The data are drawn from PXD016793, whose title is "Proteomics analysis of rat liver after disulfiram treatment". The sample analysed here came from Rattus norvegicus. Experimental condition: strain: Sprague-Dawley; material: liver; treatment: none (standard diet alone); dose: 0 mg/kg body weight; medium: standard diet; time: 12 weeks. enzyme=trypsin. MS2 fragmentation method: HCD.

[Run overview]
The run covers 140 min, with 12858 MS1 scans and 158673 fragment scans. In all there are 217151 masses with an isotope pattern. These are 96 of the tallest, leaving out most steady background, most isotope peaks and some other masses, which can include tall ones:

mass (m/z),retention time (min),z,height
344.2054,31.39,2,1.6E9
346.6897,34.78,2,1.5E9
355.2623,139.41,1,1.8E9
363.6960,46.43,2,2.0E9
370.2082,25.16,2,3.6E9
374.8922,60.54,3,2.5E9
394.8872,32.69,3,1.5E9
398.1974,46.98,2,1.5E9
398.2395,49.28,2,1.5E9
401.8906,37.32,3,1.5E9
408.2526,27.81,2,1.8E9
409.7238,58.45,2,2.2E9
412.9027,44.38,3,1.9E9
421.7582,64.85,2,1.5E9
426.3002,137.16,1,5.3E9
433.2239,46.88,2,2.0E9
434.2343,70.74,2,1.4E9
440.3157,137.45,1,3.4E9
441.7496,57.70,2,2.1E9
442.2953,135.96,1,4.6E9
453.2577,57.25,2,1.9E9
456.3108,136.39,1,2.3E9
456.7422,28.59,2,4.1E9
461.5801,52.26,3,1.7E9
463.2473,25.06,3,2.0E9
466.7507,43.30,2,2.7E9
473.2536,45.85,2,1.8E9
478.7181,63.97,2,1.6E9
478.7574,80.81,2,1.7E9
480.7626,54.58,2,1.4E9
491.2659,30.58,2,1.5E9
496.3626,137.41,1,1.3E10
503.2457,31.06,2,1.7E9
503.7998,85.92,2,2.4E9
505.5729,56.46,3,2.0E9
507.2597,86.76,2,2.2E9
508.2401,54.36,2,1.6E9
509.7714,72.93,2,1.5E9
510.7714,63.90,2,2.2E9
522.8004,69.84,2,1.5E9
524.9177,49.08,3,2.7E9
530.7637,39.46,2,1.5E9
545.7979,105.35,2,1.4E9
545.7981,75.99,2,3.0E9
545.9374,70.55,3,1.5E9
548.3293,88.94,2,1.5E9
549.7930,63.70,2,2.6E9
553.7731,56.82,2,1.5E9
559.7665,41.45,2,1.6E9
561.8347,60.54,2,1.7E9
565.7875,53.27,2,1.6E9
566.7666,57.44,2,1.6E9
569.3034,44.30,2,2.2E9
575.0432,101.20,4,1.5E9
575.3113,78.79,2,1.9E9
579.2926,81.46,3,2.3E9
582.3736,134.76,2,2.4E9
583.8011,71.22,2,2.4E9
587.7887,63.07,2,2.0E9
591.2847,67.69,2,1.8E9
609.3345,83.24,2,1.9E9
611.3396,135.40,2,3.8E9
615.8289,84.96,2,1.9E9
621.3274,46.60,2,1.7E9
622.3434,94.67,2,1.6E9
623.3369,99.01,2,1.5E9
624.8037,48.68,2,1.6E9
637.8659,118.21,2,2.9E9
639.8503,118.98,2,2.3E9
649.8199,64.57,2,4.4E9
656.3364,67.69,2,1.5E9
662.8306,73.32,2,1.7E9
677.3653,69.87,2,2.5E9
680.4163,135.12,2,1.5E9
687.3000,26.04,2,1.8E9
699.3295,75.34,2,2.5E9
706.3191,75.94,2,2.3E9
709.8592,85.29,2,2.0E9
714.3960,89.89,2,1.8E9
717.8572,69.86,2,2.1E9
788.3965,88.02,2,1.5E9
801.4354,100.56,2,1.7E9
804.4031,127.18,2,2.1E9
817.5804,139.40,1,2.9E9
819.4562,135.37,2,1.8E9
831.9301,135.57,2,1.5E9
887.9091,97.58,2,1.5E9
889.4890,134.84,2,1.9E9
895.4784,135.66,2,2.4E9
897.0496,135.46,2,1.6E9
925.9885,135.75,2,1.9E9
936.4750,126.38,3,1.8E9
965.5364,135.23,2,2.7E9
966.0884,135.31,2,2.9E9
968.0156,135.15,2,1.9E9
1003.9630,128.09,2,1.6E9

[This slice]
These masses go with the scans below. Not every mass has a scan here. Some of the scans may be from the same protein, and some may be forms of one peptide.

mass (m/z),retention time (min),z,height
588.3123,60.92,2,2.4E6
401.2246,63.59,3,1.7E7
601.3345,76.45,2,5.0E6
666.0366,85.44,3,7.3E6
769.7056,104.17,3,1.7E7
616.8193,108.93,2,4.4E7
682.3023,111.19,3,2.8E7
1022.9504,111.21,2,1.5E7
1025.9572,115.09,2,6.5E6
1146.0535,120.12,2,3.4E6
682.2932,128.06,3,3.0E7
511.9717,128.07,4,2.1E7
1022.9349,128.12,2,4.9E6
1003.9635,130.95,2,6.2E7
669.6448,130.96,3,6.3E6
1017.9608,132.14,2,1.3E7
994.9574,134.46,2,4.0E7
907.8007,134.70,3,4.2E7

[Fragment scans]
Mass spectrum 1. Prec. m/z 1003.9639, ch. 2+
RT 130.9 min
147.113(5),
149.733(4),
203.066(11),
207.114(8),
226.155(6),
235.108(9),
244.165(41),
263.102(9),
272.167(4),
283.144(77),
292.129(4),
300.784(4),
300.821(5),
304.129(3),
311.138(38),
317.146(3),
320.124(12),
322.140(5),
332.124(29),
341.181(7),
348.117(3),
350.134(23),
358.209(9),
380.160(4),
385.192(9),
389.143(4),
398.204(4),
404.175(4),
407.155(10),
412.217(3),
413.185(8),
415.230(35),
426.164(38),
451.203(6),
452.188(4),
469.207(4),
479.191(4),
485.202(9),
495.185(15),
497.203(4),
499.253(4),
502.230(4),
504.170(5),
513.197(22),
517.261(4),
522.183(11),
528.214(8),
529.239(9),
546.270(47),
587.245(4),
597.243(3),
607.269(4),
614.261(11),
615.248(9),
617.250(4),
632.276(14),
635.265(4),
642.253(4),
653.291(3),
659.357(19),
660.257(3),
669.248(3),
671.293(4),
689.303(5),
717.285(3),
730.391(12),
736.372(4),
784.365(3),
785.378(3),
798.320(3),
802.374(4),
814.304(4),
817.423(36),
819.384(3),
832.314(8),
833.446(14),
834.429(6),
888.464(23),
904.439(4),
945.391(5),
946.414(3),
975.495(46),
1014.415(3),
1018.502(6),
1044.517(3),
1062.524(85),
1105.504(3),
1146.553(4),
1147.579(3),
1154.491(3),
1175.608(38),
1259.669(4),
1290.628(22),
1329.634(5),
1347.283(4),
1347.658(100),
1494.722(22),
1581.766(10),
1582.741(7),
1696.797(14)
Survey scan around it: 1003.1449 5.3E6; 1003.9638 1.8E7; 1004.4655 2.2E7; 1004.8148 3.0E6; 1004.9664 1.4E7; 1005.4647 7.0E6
Possible peptides:
#1 YFDSFGDLSSASAIMGNPK, confident
Source protein: Hemoglobin subunit beta-1 (Hbb, P02091) (or a close relative)
Fragment ions:
147.113	y1
203.066	int DS
207.114	int SF-CO
226.155	y2-H2O
235.108	int SF
244.165	y2
263.102	int FD
283.144	a2
292.129	int SFG
311.138	b2
317.146	int SASA
320.124	int FGD
332.124	int FDS-H2O
341.181	y3-NH3
350.134	int FDS
358.209	y3
398.204	y4-NH3
407.155	int DSFG
415.230	y4
426.164	b3
485.202	a4
495.185	b4-H2O
497.203	int FDSF
513.197	b4
529.239	y5-NH3
546.270	y5
642.253	b5-H2O
659.357	y6
717.285	b6
730.391	y7
814.304	b7-H2O
817.423	y8
832.314	b7
888.464	y9
945.391	b8
975.495	y10
1014.415	b9-H2O
1044.517	y11-H2O
1062.524	y11
1175.608	y12
1290.628	y13
1329.634	y14-H2O
1347.658	y14
1494.722	y15
1581.766	y16
1696.797	y17

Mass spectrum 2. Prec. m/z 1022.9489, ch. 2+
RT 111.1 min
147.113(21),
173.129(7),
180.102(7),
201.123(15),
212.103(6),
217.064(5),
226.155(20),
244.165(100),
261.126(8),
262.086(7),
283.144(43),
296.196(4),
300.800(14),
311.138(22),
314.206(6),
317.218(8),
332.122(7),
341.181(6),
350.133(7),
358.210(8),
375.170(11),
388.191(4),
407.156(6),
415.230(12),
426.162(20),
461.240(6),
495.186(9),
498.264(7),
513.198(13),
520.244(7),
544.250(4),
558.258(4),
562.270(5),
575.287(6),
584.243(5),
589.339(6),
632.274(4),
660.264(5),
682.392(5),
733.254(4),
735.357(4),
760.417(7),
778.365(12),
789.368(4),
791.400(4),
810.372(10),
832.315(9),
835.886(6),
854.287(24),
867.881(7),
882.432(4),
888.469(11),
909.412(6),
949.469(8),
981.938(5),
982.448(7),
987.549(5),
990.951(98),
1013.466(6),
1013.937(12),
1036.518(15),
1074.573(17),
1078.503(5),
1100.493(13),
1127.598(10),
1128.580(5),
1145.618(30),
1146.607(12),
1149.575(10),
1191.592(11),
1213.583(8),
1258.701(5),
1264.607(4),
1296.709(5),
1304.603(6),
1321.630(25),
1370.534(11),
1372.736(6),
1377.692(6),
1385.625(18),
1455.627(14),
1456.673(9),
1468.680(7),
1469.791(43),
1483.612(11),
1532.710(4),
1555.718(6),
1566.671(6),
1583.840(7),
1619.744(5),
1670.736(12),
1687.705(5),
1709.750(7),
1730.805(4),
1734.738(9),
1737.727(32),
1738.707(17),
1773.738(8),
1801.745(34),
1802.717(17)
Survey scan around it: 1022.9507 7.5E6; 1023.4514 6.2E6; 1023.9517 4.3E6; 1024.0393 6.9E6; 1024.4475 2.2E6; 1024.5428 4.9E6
Against scan 1, the neutral mass is about 37.97 Da heavier. Recurring here: scan 1's b2, b3, b4, y1, y2, y3 and y4. Shifted by that mass: that scan's y14 to 1385.625, y15 to 1532.710, y16 to 1619.744, y17 to 1734.738.
Possible peptides:
#1 YFDSFGDLSSASAIM[Oxidation]GNPK with a sodium ion in place of a proton (+21.982 Da) (unlocalised), probable
Source protein: Hemoglobin subunit beta-1 (Hbb, P02091) (or a close relative)
Fragment ions:
147.113	y1
226.155	y2-H2O
244.165	y2
283.144	a2
311.138	b2
332.122	int FDS-H2O
341.181	y3-NH3
350.133	int FDS
358.210	y3
407.156	int DSFG
415.230	y4
426.162	b3
495.186	b4-H2O
498.264	y5-CH4SO
513.198	b4
562.270	y5
632.274	a5
660.264	b5
682.392	y7-CH4SO
778.365	y16-CH4SO²⁺
810.372	y16²⁺
835.886	y17-CH4SO²⁺
854.287	b7
867.881	y17²⁺
990.951	prec-CH4SO²⁺
1013.937	prec-H2O²⁺
1078.503	y11
1127.598	y12-CH4SO
1191.592	y12
1264.607	y13-CH4SO
1321.630	y14-CH4SO
1370.534	b13
1385.625	y14
1483.612	b14
1532.710	y15
1566.671	b15-CH4SO
1619.744	y16
1687.705	b16
1734.738	y17
1737.727	b17-CH4SO
1773.738	a17
1801.745	b17

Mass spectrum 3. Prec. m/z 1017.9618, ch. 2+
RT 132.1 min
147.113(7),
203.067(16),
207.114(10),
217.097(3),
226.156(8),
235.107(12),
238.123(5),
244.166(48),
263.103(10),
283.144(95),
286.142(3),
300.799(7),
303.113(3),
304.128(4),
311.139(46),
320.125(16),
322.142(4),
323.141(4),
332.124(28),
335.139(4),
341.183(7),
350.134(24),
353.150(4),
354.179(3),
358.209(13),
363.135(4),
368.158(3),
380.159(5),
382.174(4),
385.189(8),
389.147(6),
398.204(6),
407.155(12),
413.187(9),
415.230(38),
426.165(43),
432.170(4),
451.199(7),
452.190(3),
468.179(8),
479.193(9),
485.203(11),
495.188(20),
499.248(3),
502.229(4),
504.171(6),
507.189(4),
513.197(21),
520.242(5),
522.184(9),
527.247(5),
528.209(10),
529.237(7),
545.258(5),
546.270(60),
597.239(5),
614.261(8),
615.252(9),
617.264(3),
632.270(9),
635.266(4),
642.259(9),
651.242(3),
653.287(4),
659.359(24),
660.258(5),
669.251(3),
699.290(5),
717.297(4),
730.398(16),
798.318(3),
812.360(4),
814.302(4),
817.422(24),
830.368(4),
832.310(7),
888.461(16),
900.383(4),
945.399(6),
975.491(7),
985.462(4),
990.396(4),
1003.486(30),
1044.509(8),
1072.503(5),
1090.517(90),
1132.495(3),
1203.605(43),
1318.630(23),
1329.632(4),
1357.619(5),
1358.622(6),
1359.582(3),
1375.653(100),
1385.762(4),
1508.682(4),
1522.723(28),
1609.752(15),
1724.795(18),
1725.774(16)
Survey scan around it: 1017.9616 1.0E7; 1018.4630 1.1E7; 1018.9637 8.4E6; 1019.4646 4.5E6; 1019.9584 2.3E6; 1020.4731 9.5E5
Against scan 1, this peptide measures about 28.00 Da heavier. Shared peaks include scan 1's y2, y3, y4, y5, y6, y7, y8 and y9. Shifted by that mass: scan 1's y10 to 1003.486, y11 to 1090.517, y12 to 1203.605, y13 to 1318.630, y14 to 1375.653.
Possible peptides:
#1 YFDSFGDLSS[Formyl]ASAIMGNPK, likely
#2 YFDSFGDLS[Formyl]SASAIMGNPK, unlikely
Source protein: Hemoglobin subunit beta-1 (Hbb, P02091) (or a close relative)
Fragment ions under the best match:
147.113	y1
203.067	int DS
207.114	int SF-CO
217.097	int SF-H2O
226.156	y2-H2O
235.107	int SF
244.166	y2
263.103	int FD
283.144	a2
286.142	int GDL
303.113	int MGN
311.139	b2
320.125	int FGD
332.124	int FDS-H2O
341.183	y3-NH3
350.134	int FDS
358.209	y3
398.204	y4-NH3
407.155	int DSFG
415.230	y4
426.165	b3
485.203	a4
495.188	b4-H2O
513.197	b4
529.237	y5-NH3
546.270	y5
642.259	b5-H2O
659.359	y6
717.297	b6
730.398	y7
814.302	b7-H2O
817.422	y8
832.310	b7
888.461	y9
945.399	b8
1003.486	y10
1072.503	y11-H2O
1090.517	y11
1203.605	y12
1318.630	y13
1358.622	y14-NH3
1375.653	y14
1522.723	y15
1609.752	y16
1724.795	y17

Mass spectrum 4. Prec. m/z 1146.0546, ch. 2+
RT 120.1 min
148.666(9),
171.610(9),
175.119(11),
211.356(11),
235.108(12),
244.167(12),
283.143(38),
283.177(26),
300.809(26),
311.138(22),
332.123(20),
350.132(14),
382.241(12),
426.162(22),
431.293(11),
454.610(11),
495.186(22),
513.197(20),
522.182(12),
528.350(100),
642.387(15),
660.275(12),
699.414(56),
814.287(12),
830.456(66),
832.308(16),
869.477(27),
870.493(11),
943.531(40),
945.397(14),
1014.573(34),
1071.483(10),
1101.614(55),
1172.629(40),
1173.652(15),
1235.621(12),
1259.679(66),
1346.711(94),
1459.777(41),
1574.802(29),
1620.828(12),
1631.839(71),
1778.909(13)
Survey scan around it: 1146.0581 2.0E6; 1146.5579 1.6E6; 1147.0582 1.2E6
Against scan 1, the neutral mass is about 284.18 Da heavier. Shared peaks include that scan's b2, b3, b4, b7 and b8. Moved by the same mass: that scan's y1 to 431.293 (y3 here), y2 to 528.350 (y4 here), y3 to 642.387 (y5 here), y4 to 699.414 (y6 here), y5 to 830.456 (y7 here).
Possible peptides:
#1 YFDSFGDLSSASAIMGNPK[Carbamidomethyl]VK, likely
Source protein: Hemoglobin subunit beta-1 (Hbb, P02091) (or a close relative), if the peptide is right
Fragment ions:
235.108	int SF
283.143	a2
283.177	int PK[Carbamidomethyl]
311.138	b2
332.123	int FDS-H2O
350.132	int FDS
382.241	int PK[Carbamidomethyl]V
426.162	b3
431.293	y3
495.186	b4-H2O
513.197	b4
528.350	y4
642.387	y5
660.275	b5
699.414	y6
830.456	y7
832.308	b7
943.531	y8
945.397	b8
1014.573	y9
1101.614	y10
1172.629	y11
1259.679	y12
1346.711	y13
1459.777	y14
1574.802	y15
1631.839	y16
1778.909	y17

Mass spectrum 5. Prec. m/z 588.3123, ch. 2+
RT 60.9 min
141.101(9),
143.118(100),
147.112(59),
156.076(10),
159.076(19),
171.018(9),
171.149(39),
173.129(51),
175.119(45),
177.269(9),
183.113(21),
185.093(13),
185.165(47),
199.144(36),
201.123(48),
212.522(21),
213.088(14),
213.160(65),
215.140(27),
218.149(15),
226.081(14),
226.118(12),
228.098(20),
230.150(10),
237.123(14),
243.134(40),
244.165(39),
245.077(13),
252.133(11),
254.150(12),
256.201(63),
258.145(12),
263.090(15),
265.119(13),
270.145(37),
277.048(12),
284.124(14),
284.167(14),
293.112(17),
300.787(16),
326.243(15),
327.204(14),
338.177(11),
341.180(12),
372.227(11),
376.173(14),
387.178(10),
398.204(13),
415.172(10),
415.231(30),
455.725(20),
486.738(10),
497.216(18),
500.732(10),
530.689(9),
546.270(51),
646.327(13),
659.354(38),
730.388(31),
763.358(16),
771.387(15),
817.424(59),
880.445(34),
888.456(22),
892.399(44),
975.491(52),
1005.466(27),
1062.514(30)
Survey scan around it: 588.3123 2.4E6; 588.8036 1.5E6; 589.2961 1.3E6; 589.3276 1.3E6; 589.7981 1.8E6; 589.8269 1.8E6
Against scan 1, this peptide measures about 831.30 Da lighter. The peaks in common include scan 1's y4, y5, y6, y7, y8, y9, y10 and y11.
Possible peptides:
#1 LSSASAIMGNPK, probable
Source protein: Hemoglobin subunit beta-1 (Hbb, P02091) (or a close relative)
Fragment ions:
147.112	y1
173.129	a2
183.113	b2-H2O
201.123	b2
244.165	y2
270.145	b3-H2O
341.180	b4-H2O
398.204	y4-NH3
415.231	y4
546.270	y5
659.354	y6
730.388	y7
817.424	y8
888.456	y9
975.491	y10
1062.514	y11

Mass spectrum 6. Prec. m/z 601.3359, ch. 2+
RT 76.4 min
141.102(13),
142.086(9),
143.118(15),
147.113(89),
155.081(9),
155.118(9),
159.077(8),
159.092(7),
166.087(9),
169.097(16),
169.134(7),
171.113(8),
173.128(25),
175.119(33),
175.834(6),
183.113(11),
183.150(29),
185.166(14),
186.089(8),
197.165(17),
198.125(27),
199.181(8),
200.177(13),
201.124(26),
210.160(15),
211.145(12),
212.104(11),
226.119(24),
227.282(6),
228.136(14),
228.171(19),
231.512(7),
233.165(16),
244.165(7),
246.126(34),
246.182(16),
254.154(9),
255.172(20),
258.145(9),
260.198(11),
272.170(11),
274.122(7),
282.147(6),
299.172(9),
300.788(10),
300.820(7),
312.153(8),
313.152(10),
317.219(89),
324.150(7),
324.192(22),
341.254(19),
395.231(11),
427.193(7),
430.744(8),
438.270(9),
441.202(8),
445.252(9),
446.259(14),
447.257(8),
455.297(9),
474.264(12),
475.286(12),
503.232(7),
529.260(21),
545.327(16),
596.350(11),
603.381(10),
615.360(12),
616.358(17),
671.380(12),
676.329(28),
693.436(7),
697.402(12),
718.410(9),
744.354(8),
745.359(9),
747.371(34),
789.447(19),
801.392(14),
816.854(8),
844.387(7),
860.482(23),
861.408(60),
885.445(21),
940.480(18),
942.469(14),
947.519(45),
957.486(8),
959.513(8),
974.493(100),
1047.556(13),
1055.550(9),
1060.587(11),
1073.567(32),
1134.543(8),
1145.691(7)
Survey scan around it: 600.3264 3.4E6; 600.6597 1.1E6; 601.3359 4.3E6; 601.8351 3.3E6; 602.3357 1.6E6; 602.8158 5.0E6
Possible peptides:
#1 KVINAFN[Ammonia-loss]DGLK, likely
Source protein: Hemoglobin subunit beta-1 (Hbb, P02091) (or a close relative), if the peptide is right
Fragment ions:
147.113	y1
200.177	a2
210.160	b2-H2O
211.145	b2-NH3
228.171	b2
260.198	y2
299.172	int INA
317.219	y3
341.254	b3
438.270	b4-NH3
455.297	b4
529.260	y5
676.329	y6
747.371	y7
844.387	y8-NH3
861.408	y8
885.445	b8
942.469	b9
974.493	y9
1055.550	b10
1073.567	y10

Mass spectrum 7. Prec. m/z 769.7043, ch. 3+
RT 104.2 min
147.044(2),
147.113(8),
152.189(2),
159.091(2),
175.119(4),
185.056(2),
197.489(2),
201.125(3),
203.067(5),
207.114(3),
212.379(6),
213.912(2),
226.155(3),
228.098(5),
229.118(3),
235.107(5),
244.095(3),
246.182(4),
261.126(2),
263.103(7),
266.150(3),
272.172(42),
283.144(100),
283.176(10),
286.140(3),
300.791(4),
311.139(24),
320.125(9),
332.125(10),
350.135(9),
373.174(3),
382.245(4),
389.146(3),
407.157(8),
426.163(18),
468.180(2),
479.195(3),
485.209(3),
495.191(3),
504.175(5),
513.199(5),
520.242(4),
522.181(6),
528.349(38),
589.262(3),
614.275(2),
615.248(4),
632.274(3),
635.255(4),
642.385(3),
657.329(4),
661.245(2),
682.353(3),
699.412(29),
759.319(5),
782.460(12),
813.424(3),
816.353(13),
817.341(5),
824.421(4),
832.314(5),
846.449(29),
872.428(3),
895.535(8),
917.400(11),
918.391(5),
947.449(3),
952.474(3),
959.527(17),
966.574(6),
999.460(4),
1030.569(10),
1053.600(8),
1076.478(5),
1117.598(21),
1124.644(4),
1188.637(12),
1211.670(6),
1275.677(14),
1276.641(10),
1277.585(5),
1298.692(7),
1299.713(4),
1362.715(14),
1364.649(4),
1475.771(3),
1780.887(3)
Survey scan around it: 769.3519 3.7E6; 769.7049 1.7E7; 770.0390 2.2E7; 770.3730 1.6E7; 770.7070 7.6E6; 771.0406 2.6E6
Against scan 2, this peptide measures about 262.21 Da heavier. The peaks in common include scan 2's b2, b3, b4 and y1.
Possible peptides:
#1 YFDSFGDLSSASAIM[Oxidation]GNPK[Carbamidomethyl]VK, likely
Source protein: Hemoglobin subunit beta-1 (Hbb, P02091) (or a close relative), if the peptide is right
Fragment ions:
147.113	y1
185.056	int DS-H2O
201.125	int LS
203.067	int DS
207.114	int SF-CO
229.118	int DL
235.107	int SF
246.182	y2
261.126	int IM[Oxidation]
263.103	int FD
283.144	a2
283.176	int PK[Carbamidomethyl]
286.140	int GDL
311.139	b2
320.125	int FGD
332.125	int FDS-H2O
350.135	int FDS
373.174	int GDLS
382.245	int PK[Carbamidomethyl]V
407.157	int DSFG
426.163	b3
495.191	b4-H2O
513.199	b4
528.349	y4
642.385	y5
699.412	y6
824.421	y16²⁺
832.314	b7
846.449	y7
895.535	y8-CH4SO
959.527	y8
966.574	y9-CH4SO
1030.569	y9
1053.600	y10-CH4SO
1117.598	y10
1124.644	y11-CH4SO
1188.637	y11
1211.670	y12-CH4SO
1275.677	y12
1362.715	y13
1475.771	y14

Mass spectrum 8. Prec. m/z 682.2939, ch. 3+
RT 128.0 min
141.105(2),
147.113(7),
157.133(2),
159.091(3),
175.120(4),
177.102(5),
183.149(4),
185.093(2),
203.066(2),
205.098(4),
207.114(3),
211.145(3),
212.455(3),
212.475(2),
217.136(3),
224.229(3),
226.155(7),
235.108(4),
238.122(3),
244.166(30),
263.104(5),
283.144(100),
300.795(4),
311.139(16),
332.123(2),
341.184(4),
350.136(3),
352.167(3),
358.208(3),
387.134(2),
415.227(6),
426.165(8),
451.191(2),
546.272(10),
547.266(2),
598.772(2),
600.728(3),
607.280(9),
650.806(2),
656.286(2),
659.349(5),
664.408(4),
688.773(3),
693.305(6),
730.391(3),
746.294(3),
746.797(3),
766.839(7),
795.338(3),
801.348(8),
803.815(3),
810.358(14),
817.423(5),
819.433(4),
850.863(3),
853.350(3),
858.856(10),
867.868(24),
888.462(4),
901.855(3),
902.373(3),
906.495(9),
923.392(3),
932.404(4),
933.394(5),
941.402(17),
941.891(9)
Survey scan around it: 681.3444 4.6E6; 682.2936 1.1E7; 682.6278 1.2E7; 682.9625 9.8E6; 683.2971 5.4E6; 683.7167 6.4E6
Compared with scan 1, this peptide measures about 37.95 Da heavier. Recurring here: scan 1's y2, y3, y4, y5, y6, y7, y8 and y9.
Possible peptides:
#1 YFDSFGDLSSASAIMGNPK, carrying a calcium ion in place of two protons (+37.947 Da) at an undetermined site, probable
Source protein: Hemoglobin subunit beta-1 (Hbb, P02091) (or a close relative)
Fragment ions:
147.113	y1
177.102	int FG-CO
203.066	int DS
205.098	int FG
207.114	int SF-CO
226.155	y2-H2O
235.108	int SF
244.166	y2
263.104	int FD
283.144	a2
311.139	b2
332.123	int FDS-H2O
341.184	y3-NH3
350.136	int FDS
358.208	y3
415.227	y4
426.165	b3
546.272	y5
656.286	y13-NH3²⁺
659.349	y6
693.305	y14²⁺
730.391	y7
766.839	y15²⁺
801.348	y16-H2O²⁺
810.358	y16²⁺
817.423	y8
858.856	y17-H2O²⁺
867.868	y17²⁺
888.462	y9
932.404	y18-H2O²⁺
941.402	y18²⁺

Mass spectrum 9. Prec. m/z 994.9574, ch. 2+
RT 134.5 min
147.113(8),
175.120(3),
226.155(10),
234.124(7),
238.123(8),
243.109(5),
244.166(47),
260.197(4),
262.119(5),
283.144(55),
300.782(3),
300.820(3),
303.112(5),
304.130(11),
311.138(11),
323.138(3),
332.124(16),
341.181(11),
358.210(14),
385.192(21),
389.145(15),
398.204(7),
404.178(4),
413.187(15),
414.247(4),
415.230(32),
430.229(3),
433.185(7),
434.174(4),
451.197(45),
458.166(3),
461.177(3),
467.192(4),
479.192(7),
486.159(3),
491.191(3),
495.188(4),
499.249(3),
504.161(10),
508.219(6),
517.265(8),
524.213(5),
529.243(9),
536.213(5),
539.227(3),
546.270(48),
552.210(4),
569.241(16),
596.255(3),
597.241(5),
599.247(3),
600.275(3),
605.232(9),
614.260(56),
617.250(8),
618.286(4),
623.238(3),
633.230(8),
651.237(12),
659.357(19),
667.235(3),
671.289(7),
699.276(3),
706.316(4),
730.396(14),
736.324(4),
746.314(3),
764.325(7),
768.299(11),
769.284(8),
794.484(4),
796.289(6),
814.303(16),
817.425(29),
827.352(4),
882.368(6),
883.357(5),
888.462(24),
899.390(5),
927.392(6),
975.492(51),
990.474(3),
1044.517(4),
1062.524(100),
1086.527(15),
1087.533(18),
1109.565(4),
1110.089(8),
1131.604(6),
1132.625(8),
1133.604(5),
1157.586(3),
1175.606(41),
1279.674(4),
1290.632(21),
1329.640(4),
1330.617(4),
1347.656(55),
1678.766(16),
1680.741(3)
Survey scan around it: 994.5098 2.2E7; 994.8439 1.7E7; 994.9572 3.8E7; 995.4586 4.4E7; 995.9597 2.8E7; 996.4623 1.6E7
Against scan 1, this peptide measures about 18.01 Da lighter. The peaks in common include that scan's y7, y8, y9, y10, y11, y12, y13 and y14. Shifted by that mass: that scan's b4 to 495.188, b6 to 699.276, b7 to 814.303, b8 to 927.392, y17 to 1678.766.
Possible peptides:
#1 YFD[Dehydrated]SFGDLSSASAIMGNPK, likely
#2 YFDS[Dehydrated]FGDLSSASAIMGNPK, unlikely
Source protein: Hemoglobin subunit beta-1 (Hbb, P02091) (or a close relative)
Fragment ions under the best match:
147.113	y1
226.155	y2-H2O
244.166	y2
283.144	a2
303.112	int MGN
311.138	b2
332.124	int FD[Dehydrated]S
341.181	y3-NH3
358.210	y3
389.145	int D[Dehydrated]SFG
398.204	y4-NH3
415.230	y4
467.192	a4
479.192	int FD[Dehydrated]SF
495.188	b4
529.243	y5-NH3
546.270	y5
659.357	y6
699.276	b6
730.396	y7
796.289	b7-H2O
814.303	b7
817.425	y8
888.462	y9
899.390	a8
927.392	b8
975.492	y10
1044.517	y11-H2O
1062.524	y11
1157.586	y12-H2O
1175.606	y12
1290.632	y13
1329.640	y14-H2O
1330.617	y14-NH3
1347.656	y14
1678.766	y17

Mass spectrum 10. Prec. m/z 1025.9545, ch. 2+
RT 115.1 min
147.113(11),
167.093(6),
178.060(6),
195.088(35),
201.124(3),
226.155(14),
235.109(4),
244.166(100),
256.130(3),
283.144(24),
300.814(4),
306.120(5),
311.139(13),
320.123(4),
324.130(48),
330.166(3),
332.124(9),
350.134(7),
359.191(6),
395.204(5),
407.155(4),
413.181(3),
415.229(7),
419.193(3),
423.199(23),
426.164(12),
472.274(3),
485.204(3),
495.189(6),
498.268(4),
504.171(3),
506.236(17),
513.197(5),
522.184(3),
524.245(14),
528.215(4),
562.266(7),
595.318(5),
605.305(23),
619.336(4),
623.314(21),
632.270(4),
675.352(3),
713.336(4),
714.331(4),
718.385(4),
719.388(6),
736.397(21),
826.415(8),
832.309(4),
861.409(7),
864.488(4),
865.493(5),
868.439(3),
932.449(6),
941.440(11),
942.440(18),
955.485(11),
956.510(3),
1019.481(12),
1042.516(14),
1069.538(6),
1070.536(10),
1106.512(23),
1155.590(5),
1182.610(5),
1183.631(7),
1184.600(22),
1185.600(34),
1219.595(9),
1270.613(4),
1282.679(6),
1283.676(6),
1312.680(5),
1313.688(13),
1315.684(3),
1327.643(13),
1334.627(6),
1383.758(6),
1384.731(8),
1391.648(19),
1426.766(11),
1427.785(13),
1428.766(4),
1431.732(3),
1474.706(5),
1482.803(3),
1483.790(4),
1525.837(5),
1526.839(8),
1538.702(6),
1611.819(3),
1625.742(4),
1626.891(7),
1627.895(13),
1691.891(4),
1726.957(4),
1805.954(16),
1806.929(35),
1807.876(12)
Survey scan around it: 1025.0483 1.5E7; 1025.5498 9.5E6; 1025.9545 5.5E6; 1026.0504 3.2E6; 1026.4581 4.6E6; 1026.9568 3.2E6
Against scan 2, the neutral mass is about 6.01 Da heavier. Shared peaks include that scan's b2, b3, b4, y1, y2, y4 and y5. Shifted by that mass: that scan's y14 to 1391.648, y15 to 1538.702, y16 to 1625.742.
Possible peptides:
#1 YFDSFGDLSSAS[Formyl]AIM[Oxidation]GNPK, probable
Source protein: Hemoglobin subunit beta-1 (Hbb, P02091) (or a close relative)
Fragment ions:
147.113	y1
226.155	y2-H2O
244.166	y2
283.144	a2
311.139	b2
320.123	int FGD
332.124	int FDS-H2O
350.134	int FDS
359.191	int LSSA
407.155	int DSFG
415.229	y4
426.164	b3
485.204	a4
495.189	b4-H2O
498.268	y5-CH4SO
513.197	b4
562.266	y5
675.352	y6
832.309	b7
861.409	y8
932.449	y9
955.485	y10-CH4SO
1019.481	y10
1042.516	y11-CH4SO
1106.512	y11
1155.590	y12-CH4SO
1219.595	y12
1327.643	y14-CH4SO
1334.627	y13
1391.648	y14
1474.706	y15-CH4SO
1538.702	y15
1625.742	y16

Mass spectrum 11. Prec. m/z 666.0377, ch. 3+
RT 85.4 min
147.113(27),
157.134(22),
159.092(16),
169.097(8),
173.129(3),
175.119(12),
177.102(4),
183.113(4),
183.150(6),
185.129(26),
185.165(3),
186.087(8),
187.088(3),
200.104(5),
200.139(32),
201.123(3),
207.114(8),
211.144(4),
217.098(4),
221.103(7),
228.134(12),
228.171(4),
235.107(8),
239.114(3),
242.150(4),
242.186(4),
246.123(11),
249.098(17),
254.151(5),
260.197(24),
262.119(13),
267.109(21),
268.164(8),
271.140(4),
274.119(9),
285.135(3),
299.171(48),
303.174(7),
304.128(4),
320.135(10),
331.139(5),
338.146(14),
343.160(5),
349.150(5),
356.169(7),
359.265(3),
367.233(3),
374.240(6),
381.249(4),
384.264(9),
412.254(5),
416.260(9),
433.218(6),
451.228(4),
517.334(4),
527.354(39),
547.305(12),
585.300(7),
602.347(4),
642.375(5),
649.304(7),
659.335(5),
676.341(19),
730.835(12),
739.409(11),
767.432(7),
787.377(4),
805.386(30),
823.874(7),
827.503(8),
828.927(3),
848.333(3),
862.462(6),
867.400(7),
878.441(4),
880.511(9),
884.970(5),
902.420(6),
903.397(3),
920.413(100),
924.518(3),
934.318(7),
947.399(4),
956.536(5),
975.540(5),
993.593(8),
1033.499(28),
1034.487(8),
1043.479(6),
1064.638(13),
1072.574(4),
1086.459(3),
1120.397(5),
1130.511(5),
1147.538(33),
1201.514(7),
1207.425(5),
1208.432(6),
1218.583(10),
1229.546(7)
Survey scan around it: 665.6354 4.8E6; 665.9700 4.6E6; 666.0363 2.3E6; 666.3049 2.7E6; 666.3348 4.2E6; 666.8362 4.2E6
Possible peptides:
#1 KVINAFNDGLK[Carbamidomethyl]HLDNLK, unlikely
Source protein: Hemoglobin subunit beta-1 (Hbb, P02091) (or a close relative), if the peptide is right
Fragment ions:
147.113	y1
211.144	b2-NH3
228.171	b2
242.186	y2-H2O
260.197	y2
374.240	y3
602.347	y5
739.409	y6
884.970	y15²⁺
924.518	y7
1072.574	b10

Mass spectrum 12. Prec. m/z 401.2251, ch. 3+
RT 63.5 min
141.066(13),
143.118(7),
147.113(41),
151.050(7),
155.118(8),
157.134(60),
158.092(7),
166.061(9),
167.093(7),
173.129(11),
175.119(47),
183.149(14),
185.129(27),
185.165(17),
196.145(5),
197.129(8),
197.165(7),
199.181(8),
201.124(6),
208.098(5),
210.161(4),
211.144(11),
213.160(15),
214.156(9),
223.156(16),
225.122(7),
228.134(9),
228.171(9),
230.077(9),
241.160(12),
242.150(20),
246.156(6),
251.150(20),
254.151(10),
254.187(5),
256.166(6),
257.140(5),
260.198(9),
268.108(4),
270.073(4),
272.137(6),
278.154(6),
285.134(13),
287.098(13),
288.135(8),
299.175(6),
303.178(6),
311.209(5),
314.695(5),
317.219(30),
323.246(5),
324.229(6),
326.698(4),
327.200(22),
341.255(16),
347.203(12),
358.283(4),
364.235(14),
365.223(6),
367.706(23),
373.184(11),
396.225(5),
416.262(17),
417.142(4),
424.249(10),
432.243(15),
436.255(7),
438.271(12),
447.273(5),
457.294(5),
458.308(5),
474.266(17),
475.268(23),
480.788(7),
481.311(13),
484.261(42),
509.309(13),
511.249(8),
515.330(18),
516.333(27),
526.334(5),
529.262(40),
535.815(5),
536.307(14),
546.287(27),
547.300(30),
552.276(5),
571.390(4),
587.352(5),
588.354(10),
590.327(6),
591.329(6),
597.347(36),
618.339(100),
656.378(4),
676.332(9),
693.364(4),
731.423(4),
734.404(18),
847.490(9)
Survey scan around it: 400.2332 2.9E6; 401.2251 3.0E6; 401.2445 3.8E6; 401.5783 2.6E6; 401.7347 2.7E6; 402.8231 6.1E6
Possible peptides:
#1 KVIN[Ammonia-loss]AFNDGLK, possible
#2 KVINAFN[Ammonia-loss]DGLK, unlikely
Source protein: Hemoglobin subunit beta-1 (Hbb, P02091) (or a close relative), if the peptide is right
Fragment ions under the best match:
147.113	y1
210.161	b2-H2O
211.144	b2-NH3
228.171	b2
246.156	b5-H2O²⁺
260.198	y2
317.219	y3
323.246	b3-H2O
324.229	b3-NH3
341.255	b3
432.243	y4
438.271	b4
481.311	a5
509.309	b5
529.262	y5-NH3
546.287	y5
656.378	b6
676.332	y6-NH3
693.364	y6

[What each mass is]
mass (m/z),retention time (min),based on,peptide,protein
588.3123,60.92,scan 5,LSSASAIMGNPK,Hbb (or a close relative)
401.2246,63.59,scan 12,KVIN[Ammonia-loss]AFNDGLK (only a guess),"Hbb (or a close relative), if the peptide is right"
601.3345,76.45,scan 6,KVINAFN[Ammonia-loss]DGLK (uncertain),"Hbb (or a close relative), if the peptide is right"
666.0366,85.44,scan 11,KVINAFNDGLK[Carbamidomethyl]HLDNLK (only a guess),"Hbb (or a close relative), if the peptide is right"
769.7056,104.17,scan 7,YFDSFGDLSSASAIM[Oxidation]GNPK[Carbamidomethyl]VK (uncertain),"Hbb (or a close relative), if the peptide is right"
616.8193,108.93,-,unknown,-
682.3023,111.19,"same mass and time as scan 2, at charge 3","YFDSFGDLSSASAIM[Oxidation]GNPK and a sodium ion in place of a proton (+21.982 Da), position not fixed by the fragments",Hbb (or a close relative)
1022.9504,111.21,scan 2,"YFDSFGDLSSASAIM[Oxidation]GNPK plus a sodium ion in place of a proton (+21.982 Da), site not determined",Hbb (or a close relative)
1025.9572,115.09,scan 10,YFDSFGDLSSAS[Formyl]AIM[Oxidation]GNPK,Hbb (or a close relative)
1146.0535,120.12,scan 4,YFDSFGDLSSASAIMGNPK[Carbamidomethyl]VK (uncertain),"Hbb (or a close relative), if the peptide is right"
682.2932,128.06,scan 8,YFDSFGDLSSASAIMGNPK + a calcium ion in place of two protons (+37.947 Da) (site open),Hbb (or a close relative)
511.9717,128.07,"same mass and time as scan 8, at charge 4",YFDSFGDLSSASAIMGNPK with a calcium ion in place of two protons (+37.947 Da); the site is not settled,Hbb (or a close relative)
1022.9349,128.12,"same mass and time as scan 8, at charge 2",YFDSFGDLSSASAIMGNPK + a calcium ion in place of two protons (+37.947 Da) (site open),Hbb (or a close relative)
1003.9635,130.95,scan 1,YFDSFGDLSSASAIMGNPK,Hbb (or a close relative)
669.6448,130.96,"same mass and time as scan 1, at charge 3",YFDSFGDLSSASAIMGNPK,Hbb (or a close relative)
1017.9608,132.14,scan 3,YFDSFGDLSS[Formyl]ASAIMGNPK (site uncertain),Hbb (or a close relative)
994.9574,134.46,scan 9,YFD[Dehydrated]SFGDLSSASAIMGNPK (site uncertain),Hbb (or a close relative)
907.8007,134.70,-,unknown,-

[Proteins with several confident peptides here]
- Scans 1, 2, 3, 5, 8, 9 and 10: 2 peptides of Hemoglobin subunit beta-1 (Hbb, P02091). These scans cover residues 42-60 of its 147 residues. Scans 4, 6, 7, 11 and 12 may belong here too.